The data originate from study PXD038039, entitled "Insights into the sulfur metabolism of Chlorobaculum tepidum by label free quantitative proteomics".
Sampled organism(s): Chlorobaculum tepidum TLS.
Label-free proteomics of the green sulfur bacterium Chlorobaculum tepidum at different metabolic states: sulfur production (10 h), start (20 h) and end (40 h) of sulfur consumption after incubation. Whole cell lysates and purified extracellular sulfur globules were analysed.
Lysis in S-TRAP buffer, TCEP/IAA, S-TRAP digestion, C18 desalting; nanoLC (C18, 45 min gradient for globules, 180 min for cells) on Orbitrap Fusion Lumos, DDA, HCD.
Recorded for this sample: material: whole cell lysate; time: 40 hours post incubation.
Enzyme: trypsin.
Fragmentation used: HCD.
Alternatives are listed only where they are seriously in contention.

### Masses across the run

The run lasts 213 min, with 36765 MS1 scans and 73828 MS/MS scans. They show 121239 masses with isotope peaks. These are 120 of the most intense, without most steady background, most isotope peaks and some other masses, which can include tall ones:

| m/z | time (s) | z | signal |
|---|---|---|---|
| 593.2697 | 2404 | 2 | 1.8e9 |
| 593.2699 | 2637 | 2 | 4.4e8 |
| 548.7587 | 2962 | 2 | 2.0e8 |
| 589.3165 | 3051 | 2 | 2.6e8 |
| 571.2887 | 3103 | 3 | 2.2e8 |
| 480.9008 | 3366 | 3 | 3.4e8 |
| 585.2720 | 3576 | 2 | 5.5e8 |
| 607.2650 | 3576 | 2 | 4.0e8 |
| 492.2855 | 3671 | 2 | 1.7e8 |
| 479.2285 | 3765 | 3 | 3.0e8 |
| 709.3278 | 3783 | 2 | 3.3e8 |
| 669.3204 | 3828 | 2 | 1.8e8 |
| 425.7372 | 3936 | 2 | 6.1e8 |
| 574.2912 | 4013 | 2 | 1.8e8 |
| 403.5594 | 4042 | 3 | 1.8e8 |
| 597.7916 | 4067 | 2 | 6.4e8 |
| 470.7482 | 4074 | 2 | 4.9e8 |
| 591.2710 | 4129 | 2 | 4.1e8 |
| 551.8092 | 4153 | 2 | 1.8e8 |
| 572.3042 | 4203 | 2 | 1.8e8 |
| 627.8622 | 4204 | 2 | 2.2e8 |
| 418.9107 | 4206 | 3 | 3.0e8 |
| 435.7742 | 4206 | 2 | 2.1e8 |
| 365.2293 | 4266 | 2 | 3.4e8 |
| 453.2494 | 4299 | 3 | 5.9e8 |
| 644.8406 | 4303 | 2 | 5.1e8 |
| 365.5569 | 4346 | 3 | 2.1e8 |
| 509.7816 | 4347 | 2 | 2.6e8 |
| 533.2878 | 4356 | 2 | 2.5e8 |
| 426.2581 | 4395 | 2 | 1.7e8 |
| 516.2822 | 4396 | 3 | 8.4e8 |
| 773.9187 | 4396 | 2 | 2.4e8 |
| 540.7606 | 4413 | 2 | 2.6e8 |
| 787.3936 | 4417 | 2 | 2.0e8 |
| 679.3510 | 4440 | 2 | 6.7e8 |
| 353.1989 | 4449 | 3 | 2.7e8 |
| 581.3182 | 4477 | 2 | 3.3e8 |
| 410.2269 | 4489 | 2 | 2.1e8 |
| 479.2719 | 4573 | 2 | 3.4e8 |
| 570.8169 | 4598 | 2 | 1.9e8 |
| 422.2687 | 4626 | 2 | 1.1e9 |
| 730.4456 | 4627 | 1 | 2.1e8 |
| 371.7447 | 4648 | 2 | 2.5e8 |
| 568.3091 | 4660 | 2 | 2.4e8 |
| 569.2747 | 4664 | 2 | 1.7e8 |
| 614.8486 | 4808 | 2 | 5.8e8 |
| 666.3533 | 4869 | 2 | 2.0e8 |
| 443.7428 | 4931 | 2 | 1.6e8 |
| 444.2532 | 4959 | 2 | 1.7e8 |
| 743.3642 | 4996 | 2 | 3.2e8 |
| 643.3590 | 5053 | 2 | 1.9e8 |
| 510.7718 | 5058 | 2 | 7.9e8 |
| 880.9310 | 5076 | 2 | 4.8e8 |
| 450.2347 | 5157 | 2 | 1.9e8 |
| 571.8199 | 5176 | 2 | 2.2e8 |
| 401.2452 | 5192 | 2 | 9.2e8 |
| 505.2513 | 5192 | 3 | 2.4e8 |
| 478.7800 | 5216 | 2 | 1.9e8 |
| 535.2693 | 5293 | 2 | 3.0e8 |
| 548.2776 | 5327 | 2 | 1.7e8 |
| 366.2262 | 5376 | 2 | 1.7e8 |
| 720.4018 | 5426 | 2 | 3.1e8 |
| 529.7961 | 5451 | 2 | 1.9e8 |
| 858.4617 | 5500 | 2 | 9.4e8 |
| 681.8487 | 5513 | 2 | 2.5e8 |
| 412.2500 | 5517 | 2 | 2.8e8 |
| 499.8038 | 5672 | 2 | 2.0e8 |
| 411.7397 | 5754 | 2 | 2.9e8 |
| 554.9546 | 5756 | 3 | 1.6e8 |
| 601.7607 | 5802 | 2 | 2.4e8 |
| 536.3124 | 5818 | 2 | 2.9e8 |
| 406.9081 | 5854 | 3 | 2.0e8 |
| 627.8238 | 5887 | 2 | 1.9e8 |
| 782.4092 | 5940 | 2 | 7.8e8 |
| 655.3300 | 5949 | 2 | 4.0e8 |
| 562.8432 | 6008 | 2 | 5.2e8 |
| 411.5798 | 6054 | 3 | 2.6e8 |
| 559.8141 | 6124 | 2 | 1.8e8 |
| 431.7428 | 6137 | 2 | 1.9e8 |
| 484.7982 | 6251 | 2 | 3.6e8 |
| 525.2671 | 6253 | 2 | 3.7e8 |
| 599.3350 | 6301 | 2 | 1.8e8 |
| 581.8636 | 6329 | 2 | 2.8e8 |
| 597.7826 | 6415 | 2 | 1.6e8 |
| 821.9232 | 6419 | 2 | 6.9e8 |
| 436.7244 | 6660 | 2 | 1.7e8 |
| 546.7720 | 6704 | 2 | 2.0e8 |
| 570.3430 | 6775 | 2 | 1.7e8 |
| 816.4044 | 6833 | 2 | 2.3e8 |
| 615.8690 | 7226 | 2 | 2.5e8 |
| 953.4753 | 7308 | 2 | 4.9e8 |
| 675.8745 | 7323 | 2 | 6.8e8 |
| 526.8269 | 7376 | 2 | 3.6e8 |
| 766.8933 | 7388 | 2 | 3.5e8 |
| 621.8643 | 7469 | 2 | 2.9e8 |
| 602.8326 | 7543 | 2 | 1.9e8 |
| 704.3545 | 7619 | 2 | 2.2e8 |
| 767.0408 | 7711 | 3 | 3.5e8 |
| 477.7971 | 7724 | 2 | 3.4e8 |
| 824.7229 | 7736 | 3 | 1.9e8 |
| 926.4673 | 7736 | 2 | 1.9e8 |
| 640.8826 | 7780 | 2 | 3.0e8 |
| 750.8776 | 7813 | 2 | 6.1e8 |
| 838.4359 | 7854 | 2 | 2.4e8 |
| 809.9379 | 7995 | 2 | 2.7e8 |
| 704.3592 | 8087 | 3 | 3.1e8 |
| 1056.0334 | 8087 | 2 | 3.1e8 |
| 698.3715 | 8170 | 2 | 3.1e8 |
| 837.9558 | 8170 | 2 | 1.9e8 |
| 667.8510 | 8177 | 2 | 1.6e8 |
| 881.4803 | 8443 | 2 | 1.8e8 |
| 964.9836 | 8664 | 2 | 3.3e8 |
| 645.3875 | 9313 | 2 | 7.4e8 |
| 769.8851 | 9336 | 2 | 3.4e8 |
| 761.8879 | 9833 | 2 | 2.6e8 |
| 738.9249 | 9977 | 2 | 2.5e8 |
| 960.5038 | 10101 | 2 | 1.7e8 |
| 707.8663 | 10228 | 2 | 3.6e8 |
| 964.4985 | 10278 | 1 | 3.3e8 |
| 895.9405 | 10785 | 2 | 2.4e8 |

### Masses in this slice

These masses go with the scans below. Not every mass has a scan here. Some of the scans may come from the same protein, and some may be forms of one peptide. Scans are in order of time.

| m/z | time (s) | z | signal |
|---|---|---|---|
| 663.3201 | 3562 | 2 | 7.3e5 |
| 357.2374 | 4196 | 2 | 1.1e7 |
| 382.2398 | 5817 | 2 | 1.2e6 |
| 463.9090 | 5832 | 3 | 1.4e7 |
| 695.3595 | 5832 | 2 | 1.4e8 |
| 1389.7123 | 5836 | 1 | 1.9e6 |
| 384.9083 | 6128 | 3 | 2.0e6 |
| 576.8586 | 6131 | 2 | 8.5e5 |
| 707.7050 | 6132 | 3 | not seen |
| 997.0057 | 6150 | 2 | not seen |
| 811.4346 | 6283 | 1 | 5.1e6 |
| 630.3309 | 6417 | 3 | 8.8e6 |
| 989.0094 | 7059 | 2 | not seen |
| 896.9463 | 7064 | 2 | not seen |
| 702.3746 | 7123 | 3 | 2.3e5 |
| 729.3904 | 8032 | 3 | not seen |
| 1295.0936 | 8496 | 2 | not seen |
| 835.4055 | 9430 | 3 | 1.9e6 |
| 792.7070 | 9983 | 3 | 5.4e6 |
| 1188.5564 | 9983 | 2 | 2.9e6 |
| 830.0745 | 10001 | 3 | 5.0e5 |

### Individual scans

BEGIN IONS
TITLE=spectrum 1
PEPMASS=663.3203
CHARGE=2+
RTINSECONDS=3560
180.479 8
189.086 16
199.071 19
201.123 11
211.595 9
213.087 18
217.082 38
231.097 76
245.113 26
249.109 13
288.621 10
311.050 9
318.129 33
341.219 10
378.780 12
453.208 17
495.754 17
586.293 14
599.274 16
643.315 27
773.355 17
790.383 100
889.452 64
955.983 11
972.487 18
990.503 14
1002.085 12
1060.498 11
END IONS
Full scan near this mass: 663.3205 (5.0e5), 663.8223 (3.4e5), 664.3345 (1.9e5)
ID: KSQNGAGFVTSET
Confidence in the match: 99%
Protein: Glutathione-regulated potassium-efflux system protein KefC, putative (CT0716, Q8KEH3)
Explained peaks:
189.086: TS internal
199.071: SE-H2O internal
201.123: VT internal
217.082: SE internal
231.097: y2-H2O
249.109: y2
318.129: y3-H2O
495.754: b10^2+
586.293: b6
643.315: b7
773.355: b8-NH3
790.383: b8
889.452: b9
972.487: b10-H2O
990.503: b10
1060.498: b11-NH3

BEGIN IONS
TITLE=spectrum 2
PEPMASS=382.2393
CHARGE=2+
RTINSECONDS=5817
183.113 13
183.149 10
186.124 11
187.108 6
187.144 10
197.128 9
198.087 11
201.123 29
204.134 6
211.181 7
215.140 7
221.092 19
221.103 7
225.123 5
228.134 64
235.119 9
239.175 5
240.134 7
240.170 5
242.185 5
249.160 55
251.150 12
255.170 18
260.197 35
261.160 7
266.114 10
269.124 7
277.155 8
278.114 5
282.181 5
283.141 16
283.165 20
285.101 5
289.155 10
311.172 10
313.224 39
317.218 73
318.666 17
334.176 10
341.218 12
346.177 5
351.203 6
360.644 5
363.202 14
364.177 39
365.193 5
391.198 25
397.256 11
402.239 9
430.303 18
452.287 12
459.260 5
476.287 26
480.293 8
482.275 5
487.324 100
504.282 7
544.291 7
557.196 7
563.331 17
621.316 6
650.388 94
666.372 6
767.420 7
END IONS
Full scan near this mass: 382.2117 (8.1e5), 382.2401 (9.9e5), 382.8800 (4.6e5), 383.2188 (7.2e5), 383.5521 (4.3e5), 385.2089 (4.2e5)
ID: IYGLGLK
Confidence in the match: 99%
Protein: Argininosuccinate synthase (argG, Q8KDE0)
Explained peaks:
228.134: GLG internal
242.185: y2-H2O
249.160: a2
260.197: y2
277.155: b2
317.218: y3
334.176: b3
341.218: GLGL internal
391.198: YGLG internal
430.303: y4
476.287: a5
487.324: y5
504.282: b5
650.388: y6

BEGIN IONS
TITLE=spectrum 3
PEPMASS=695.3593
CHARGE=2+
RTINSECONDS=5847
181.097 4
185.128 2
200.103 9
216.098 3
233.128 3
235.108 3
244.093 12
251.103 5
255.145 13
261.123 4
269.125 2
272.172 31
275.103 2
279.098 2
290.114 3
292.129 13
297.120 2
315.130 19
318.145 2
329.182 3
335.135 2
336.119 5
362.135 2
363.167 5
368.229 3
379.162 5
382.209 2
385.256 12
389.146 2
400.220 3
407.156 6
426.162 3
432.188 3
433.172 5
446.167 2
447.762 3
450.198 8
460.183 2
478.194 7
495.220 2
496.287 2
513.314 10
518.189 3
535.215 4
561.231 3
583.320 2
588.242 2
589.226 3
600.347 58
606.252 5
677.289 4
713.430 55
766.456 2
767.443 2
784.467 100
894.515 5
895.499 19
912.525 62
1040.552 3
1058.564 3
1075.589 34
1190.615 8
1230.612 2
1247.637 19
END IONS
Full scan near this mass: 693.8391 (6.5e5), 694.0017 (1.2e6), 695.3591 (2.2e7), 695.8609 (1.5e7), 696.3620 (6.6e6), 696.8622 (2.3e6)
ID: AAGDYQALSQLPR
Confidence in the match: 99%
Protein: Small ribosomal subunit protein uS14 (rpsN, Q8KAI5)
Explained peaks:
185.128: AL internal
200.103: b3
216.098: SQ internal
244.093: AGD internal
251.103: DY-CO internal
255.145: y2-NH3
272.172: y2
279.098: DY internal
292.129: YQ internal
297.120: b4-H2O
315.130: b4
329.182: LSQ internal
336.119: GDY internal
363.167: YQA internal
368.229: y3-NH3
385.256: y3
400.220: QALS internal
407.156: DYQ internal
447.762: y8-H2O^2+
450.198: a5
460.183: b5-H2O
478.194: b5
496.287: y4-NH3
513.314: y4
583.320: y5-NH3
588.242: b6-H2O
589.226: b6-NH3
600.347: y5
606.252: b6
677.289: b7
713.430: y6
766.456: y7-H2O
767.443: y7-NH3
784.467: y7
894.515: y8-H2O
895.499: y8-NH3
912.525: y8
1058.564: y9-NH3
1075.589: y9
1190.615: y10
1230.612: y11-NH3
1247.637: y11

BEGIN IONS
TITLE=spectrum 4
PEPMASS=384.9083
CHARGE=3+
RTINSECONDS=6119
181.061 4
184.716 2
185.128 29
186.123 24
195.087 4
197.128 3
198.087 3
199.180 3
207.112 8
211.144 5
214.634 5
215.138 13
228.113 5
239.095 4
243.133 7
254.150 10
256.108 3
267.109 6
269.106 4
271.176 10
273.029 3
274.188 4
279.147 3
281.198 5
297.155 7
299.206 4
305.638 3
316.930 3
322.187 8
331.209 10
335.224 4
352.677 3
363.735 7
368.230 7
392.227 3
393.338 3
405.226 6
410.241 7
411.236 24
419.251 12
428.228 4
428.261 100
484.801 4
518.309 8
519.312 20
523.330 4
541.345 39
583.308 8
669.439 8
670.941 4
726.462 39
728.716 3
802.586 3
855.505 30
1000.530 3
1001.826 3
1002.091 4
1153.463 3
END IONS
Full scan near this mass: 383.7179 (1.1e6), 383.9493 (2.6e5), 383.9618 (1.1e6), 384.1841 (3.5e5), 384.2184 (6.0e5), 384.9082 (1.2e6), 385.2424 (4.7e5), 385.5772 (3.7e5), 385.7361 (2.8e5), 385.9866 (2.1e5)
ID: LALEGKLPGVR
Confidence in the match: 99%
Protein: Small ribosomal subunit protein uS14 (rpsN, Q8KAI5)
Explained peaks:
185.128: b2
186.123: GK internal
211.144: LP internal
214.634: y4^2+
215.138: LE-CO internal
243.133: LE internal
254.150: PGV internal
271.176: y5^2+
274.188: y2
299.206: GKL internal
331.209: y3
335.224: y6^2+
363.735: y7^2+
411.236: y4-NH3
419.251: y8-H2O^2+
428.261: y4
484.801: y9^2+
541.345: y5
669.439: y6
726.462: y7
855.505: y8

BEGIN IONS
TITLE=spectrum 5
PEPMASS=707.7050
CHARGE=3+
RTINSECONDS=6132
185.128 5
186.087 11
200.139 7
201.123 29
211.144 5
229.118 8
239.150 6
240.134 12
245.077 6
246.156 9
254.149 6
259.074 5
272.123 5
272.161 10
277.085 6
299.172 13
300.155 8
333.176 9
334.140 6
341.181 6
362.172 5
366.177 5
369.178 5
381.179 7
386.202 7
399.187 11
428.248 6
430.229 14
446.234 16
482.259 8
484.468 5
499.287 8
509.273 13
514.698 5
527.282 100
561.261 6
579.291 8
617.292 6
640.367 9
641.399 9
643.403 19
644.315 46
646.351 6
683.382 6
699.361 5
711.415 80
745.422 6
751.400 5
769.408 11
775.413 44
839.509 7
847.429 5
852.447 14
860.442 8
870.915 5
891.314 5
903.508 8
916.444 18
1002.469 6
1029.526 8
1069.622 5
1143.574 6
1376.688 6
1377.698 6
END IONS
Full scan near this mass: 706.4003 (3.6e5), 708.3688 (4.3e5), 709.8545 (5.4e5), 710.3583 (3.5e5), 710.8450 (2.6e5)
ID: KALDAFVDETQKPVTGM[Oxidation]VR
Confidence in the match: 99%
Protein: Argininosuccinate synthase (argG, Q8KDE0)
Explained peaks:
200.139: b2
428.248: b4
482.259: b5-NH3
499.287: b5
579.291: y5
646.351: b6
711.415: y7-CH4SO
745.422: b7
775.413: y7
839.509: y8-CH4SO
847.429: y15^2+
860.442: b8
903.508: y8
1376.688: y12
1377.698: y12 M+1
Probable co-eluting peptide: SLANIM[Oxidation]ELPPGEK (2+, m/z 707.87): b2 201.123, b3 272.161, y3 333.176, b4 386.202, y4 430.229, y5 527.282, y6 640.367, y7 769.408, y8 916.444, y9 1029.526, y10 1143.574

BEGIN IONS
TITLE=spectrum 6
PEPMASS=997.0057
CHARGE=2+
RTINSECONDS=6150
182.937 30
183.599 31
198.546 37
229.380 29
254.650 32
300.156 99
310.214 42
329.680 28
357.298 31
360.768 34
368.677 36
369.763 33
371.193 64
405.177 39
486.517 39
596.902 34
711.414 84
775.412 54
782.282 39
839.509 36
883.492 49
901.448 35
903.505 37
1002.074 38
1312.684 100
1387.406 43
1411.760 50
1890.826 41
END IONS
Against scan 5, the neutral mass is about 128.10 Da lighter. Recurring here: scan 5's y7 and y8. Moved by the same mass: that scan's b4 to 300.156 (b3 here), b5 to 371.193 (b4 here).
ID: ALDAFVDETQKPVTGM[Oxidation]VR
Confidence in the match: 60%
Protein: Argininosuccinate synthase (argG, Q8KDE0), if the peptide is right
Explained peaks:
300.156: b3
371.193: b4
711.414: y7-CH4SO
775.412: y7
839.509: y8-CH4SO
901.448: b17-NH3^2+
903.505: y8
1312.684: y12-CH4SO
1411.760: y13-CH4SO

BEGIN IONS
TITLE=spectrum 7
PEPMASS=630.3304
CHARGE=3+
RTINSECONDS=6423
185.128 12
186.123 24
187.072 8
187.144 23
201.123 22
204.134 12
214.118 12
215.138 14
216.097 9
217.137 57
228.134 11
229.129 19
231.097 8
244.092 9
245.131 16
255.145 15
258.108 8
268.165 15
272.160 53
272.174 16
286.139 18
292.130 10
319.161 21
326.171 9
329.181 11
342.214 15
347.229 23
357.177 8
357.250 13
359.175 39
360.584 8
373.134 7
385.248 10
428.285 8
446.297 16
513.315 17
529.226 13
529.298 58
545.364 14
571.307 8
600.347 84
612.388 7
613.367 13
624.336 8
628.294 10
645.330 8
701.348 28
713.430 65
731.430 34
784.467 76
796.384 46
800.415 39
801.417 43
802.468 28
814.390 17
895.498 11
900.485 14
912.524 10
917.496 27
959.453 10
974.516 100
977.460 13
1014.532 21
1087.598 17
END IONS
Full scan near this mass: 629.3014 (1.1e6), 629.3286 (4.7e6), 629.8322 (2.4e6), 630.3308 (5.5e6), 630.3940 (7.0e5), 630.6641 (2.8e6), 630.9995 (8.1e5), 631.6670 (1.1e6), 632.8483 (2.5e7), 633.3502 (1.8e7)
Against scan 3, this peptide measures about 499.27 Da heavier. The peaks in common include scan 3's y2, y4, y5, y6, y7 and y8. Shifted by that mass: scan 3's b4 to 814.390 (b8 here), b5 to 977.460 (b9 here).
ID: EELKAAGDYQALSQLPR
Confidence in the match: 99%
Protein: Small ribosomal subunit protein uS14 (rpsN, Q8KAI5)
Explained peaks:
231.097: a2
244.092: AGD internal
255.145: y2-NH3
272.160: ALS internal
272.174: y2
329.181: LSQ internal
513.315: y4
529.298: y9-H2O^2+
571.307: b5
600.347: y5
624.336: precursor-H2O^3+
645.330: b12^2+
713.430: y6
784.467: y7
796.384: b8-H2O
800.415: b15-H2O^2+
814.390: b8
895.498: y8-NH3
912.524: y8
959.453: b9-H2O
977.460: b9

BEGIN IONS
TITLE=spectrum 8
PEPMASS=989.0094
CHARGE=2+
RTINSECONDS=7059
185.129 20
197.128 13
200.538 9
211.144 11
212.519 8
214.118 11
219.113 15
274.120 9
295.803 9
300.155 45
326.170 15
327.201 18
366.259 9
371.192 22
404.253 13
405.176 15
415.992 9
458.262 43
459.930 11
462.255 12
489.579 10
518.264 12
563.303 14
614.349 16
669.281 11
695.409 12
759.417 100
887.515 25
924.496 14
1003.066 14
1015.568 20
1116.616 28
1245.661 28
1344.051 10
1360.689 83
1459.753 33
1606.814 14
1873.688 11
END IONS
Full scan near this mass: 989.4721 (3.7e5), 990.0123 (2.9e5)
ID: ALDAFVDETQKPVTGMVR
Confidence in the match: 99%
Protein: Argininosuccinate synthase (argG, Q8KDE0)
Explained peaks:
185.129: b2
197.128: PV internal
219.113: AF internal
300.155: b3
371.192: b4
462.255: y4
518.264: b5
563.303: y5
759.417: y7
887.515: y8
1015.568: y9
1116.616: y10
1245.661: y11
1360.689: y12
1459.753: y13
1606.814: y14

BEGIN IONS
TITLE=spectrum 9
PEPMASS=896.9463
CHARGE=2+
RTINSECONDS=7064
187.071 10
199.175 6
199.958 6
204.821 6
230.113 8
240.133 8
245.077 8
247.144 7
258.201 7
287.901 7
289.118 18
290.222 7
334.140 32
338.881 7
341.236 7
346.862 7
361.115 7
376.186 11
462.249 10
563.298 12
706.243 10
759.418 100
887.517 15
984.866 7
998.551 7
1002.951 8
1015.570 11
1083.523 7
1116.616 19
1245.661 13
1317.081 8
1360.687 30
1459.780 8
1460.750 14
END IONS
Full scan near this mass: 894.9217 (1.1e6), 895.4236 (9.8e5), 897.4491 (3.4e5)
Against scan 8, the neutral mass is about 184.13 Da lighter. Recurring here: scan 8's y4, y5, y7, y8, y9, y10, y11 and y12. Moved by the same mass: that scan's b4 to 187.071 (b2 here), b5 to 334.140 (b3 here).
ID: DAFVDETQKPVTGMVR
Confidence in the match: 99%
Protein: Argininosuccinate synthase (argG, Q8KDE0)
Explained peaks:
187.071: b2
230.113: TQ internal
245.077: DE internal
247.144: FV internal
334.140: b3
462.249: y4
563.298: y5
759.418: y7
887.517: y8
998.551: y9-NH3
1015.570: y9
1116.616: y10
1245.661: y11
1360.687: y12

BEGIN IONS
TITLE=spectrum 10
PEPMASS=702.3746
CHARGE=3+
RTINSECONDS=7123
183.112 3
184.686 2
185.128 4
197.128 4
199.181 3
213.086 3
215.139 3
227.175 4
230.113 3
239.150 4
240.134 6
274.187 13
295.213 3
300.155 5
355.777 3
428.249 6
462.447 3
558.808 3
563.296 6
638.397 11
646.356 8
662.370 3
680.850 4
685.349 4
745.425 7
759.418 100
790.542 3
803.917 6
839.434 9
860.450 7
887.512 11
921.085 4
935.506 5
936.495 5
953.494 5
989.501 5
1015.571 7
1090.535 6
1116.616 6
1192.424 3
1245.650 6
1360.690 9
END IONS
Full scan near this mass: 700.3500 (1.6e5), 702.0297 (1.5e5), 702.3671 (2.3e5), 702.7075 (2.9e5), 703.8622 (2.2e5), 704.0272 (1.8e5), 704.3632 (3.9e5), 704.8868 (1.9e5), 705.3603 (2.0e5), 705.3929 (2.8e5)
Compared with scan 5, the neutral mass is about 15.99 Da lighter. The peaks in common include scan 5's b4, b6, b7 and b8. Shifted by that mass, divided by the ion's charge: scan 5's y5 to 563.296, y7 to 759.418, y8 to 887.512, y12 to 1360.690, y15^2+ to 839.434.
ID: KALDAFVDETQKPVTGMVR
Confidence in the match: 99%
Protein: Argininosuccinate synthase (argG, Q8KDE0)
Explained peaks:
183.112: b2-NH3
185.128: AL internal
197.128: PV internal
230.113: TQ internal
274.187: y2
295.213: b3-H2O
300.155: ALD internal
428.249: b4
558.808: y10^2+
563.296: y5
646.356: b6
662.370: y6
680.850: y12^2+
745.425: b7
759.418: y7
803.917: y14^2+
839.434: y15^2+
860.450: b8
887.512: y8
953.494: y17^2+
989.501: b9
1015.571: y9
1090.535: b10
1116.616: y10
1245.650: y11
1360.690: y12

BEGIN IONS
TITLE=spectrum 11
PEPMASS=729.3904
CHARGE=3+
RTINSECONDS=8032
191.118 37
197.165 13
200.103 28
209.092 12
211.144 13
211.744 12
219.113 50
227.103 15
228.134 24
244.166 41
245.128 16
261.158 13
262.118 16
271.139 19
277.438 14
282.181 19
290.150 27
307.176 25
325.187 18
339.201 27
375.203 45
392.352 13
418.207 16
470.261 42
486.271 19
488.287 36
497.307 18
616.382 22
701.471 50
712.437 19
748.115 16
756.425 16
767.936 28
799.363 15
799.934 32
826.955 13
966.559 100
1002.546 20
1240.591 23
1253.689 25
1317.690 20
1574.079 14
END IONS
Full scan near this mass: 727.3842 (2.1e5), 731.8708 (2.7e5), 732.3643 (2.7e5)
ID: FAAQVAPALGFM[Oxidation]PLASKPEPK
Confidence in the match: 90%
Protein: Glutathione-regulated potassium-efflux system protein KefC, putative (CT0716, Q8KEH3)
Explained peaks:
191.118: a2
219.113: b2
244.166: y2
271.139: AAQ internal
282.181: PAL internal
290.150: b3
339.201: VAPA internal
418.207: b4
470.261: y4
486.271: PALGF internal
497.307: PLASK internal
756.425: y7
767.936: y15-CH4SO^2+
799.934: y15^2+
966.559: y9
1253.689: y12-CH4SO

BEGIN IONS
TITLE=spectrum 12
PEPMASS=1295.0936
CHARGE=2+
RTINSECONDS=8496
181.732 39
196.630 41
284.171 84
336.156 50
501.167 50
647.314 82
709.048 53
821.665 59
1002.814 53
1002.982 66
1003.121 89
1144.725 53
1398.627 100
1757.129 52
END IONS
ID: TSPNSLYNEALATYTEADTFDHK picked at isotope +1
Confidence in the match: 60%
Protein: Argininosuccinate synthase (argG, Q8KDE0), if the peptide is right
Explained peaks:
284.171: y2
336.156: ATY internal
647.314: y5
1398.627: y12

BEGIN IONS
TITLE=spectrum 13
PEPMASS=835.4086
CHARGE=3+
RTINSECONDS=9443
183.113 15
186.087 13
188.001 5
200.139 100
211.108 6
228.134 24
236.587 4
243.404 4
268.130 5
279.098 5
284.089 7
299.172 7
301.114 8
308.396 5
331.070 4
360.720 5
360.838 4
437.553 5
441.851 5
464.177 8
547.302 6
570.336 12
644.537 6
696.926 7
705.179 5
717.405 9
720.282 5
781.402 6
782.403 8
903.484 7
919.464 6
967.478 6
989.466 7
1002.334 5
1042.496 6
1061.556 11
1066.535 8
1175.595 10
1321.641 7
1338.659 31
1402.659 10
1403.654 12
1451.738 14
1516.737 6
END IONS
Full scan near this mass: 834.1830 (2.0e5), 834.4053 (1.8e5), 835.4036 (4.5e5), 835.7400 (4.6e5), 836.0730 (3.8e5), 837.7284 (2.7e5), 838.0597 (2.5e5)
ID: NIGQDYANLIYNGTWFSPM[Oxidation]RK
Confidence in the match: 90%
Protein: Argininosuccinate synthase (argG, Q8KDE0)
Explained peaks:
200.139: a2
211.108: b2-NH3
228.134: b2
268.130: b3-NH3
299.172: IGQ internal
301.114: GQD internal
464.177: GQDY internal
547.302: y4
570.336: y5-CH4SO
717.405: y6-CH4SO
781.402: y6
903.484: y7-CH4SO
967.478: y7
989.466: b9
1061.556: y9-CH4SO
1175.595: y10-CH4SO
1338.659: y11-CH4SO
1402.659: y11
1403.654: y11 M+1
1451.738: y12-CH4SO

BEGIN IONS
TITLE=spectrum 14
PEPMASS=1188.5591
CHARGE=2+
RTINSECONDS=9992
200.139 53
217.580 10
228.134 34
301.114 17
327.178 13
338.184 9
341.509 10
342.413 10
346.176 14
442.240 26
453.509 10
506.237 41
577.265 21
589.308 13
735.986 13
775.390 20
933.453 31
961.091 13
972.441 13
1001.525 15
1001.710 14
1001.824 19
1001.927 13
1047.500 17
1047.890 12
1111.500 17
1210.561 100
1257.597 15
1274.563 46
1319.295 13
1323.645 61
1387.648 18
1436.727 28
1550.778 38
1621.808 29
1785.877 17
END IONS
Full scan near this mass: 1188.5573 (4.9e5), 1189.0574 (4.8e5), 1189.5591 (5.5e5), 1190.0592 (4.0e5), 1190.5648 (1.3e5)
ID: NIGQDYANLIYNGTWFSPM[Oxidation]R
Confidence in the match: 90%
Protein: Argininosuccinate synthase (argG, Q8KDE0)
Explained peaks:
200.139: a2
228.134: b2
301.114: GQD internal
442.240: y4-CH4SO
506.237: y4
589.308: y5-CH4SO
775.390: y6-CH4SO
933.453: y8-CH4SO
972.441: b9-NH3
1047.500: y9-CH4SO
1111.500: y9
1210.561: y10-CH4SO
1274.563: y10
1323.645: y11-CH4SO
1387.648: y11
1436.727: y12-CH4SO
1550.778: y13-CH4SO
1621.808: y14-CH4SO

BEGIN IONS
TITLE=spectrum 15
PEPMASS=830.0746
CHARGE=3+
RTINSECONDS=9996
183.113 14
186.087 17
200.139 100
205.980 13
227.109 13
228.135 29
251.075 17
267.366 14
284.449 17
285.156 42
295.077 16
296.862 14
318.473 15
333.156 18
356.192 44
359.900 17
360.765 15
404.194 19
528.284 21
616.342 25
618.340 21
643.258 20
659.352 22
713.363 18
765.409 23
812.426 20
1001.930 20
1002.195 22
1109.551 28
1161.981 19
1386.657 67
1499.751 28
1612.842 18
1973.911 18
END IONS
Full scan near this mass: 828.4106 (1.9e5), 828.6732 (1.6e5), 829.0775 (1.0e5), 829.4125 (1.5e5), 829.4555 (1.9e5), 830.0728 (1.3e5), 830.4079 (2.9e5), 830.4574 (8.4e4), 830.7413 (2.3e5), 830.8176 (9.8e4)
Compared with scan 13, this peptide measures about 16.00 Da lighter. Shared peaks include that scan's b2. Moved by the same mass: scan 13's y6 to 765.409, y11 to 1386.657.
ID: NIGQDYANLIYNGTWFSPMRK
Confidence in the match: 90%
Protein: Argininosuccinate synthase (argG, Q8KDE0)
Explained peaks:
186.087: GQ internal
200.139: a2
228.135: b2
285.156: b3
618.340: y5
765.409: y6
1109.551: y9
1386.657: y11
1499.751: y12
1612.842: y13

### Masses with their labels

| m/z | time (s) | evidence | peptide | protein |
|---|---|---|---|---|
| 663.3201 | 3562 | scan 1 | KSQNGAGFVTSET | Glutathione-regulated potassium-efflux system protein KefC, putative (Q8KEH3) |
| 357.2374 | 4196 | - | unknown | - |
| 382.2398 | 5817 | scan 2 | IYGLGLK | argG |
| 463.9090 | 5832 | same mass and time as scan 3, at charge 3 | AAGDYQALSQLPR | rpsN |
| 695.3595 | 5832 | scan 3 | AAGDYQALSQLPR | rpsN |
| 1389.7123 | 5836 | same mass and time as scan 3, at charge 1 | AAGDYQALSQLPR | rpsN |
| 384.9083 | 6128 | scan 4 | LALEGKLPGVR | rpsN |
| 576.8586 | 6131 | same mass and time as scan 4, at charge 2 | LALEGKLPGVR | rpsN |
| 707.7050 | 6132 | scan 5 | KALDAFVDETQKPVTGM[Oxidation]VR | argG |
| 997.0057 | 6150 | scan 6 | ALDAFVDETQKPVTGM[Oxidation]VR (uncertain) | argG, if the peptide is right |
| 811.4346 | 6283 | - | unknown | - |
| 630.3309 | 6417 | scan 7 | EELKAAGDYQALSQLPR | rpsN |
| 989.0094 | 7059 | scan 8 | ALDAFVDETQKPVTGMVR | argG |
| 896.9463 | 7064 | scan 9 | DAFVDETQKPVTGMVR | argG |
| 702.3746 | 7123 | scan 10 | KALDAFVDETQKPVTGMVR | argG |
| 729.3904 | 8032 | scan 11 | FAAQVAPALGFM[Oxidation]PLASKPEPK | Glutathione-regulated potassium-efflux system protein KefC, putative (Q8KEH3) |
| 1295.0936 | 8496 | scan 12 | TSPNSLYNEALATYTEADTFDHK picked at isotope +1 (uncertain) | argG, if the peptide is right |
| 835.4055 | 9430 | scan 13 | NIGQDYANLIYNGTWFSPM[Oxidation]RK | argG |
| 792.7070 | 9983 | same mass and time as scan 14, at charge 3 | NIGQDYANLIYNGTWFSPM[Oxidation]R | argG |
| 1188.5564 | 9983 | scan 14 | NIGQDYANLIYNGTWFSPM[Oxidation]R | argG |
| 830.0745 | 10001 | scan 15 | NIGQDYANLIYNGTWFSPMRK | argG |

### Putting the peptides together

- Scans 1 and 11: 2 peptides of Glutathione-regulated potassium-efflux system protein KefC, putative (CT0716, Q8KEH3). These scans cover residues 399-419 and 607-619 of its 619 residues.
- Scans 2, 5, 8, 9, 10, 13, 14 and 15: 6 peptides of Argininosuccinate synthase (argG, Q8KDE0). These scans cover residues 304-342 and 386-392 of its 401 residues. Scans 6 and 12 may belong here too.
- Scans 3, 4 and 7: 3 peptides of Small ribosomal subunit protein uS14 (rpsN, Q8KAI5). These scans cover residues 25-41 and 75-85 of its 89 residues.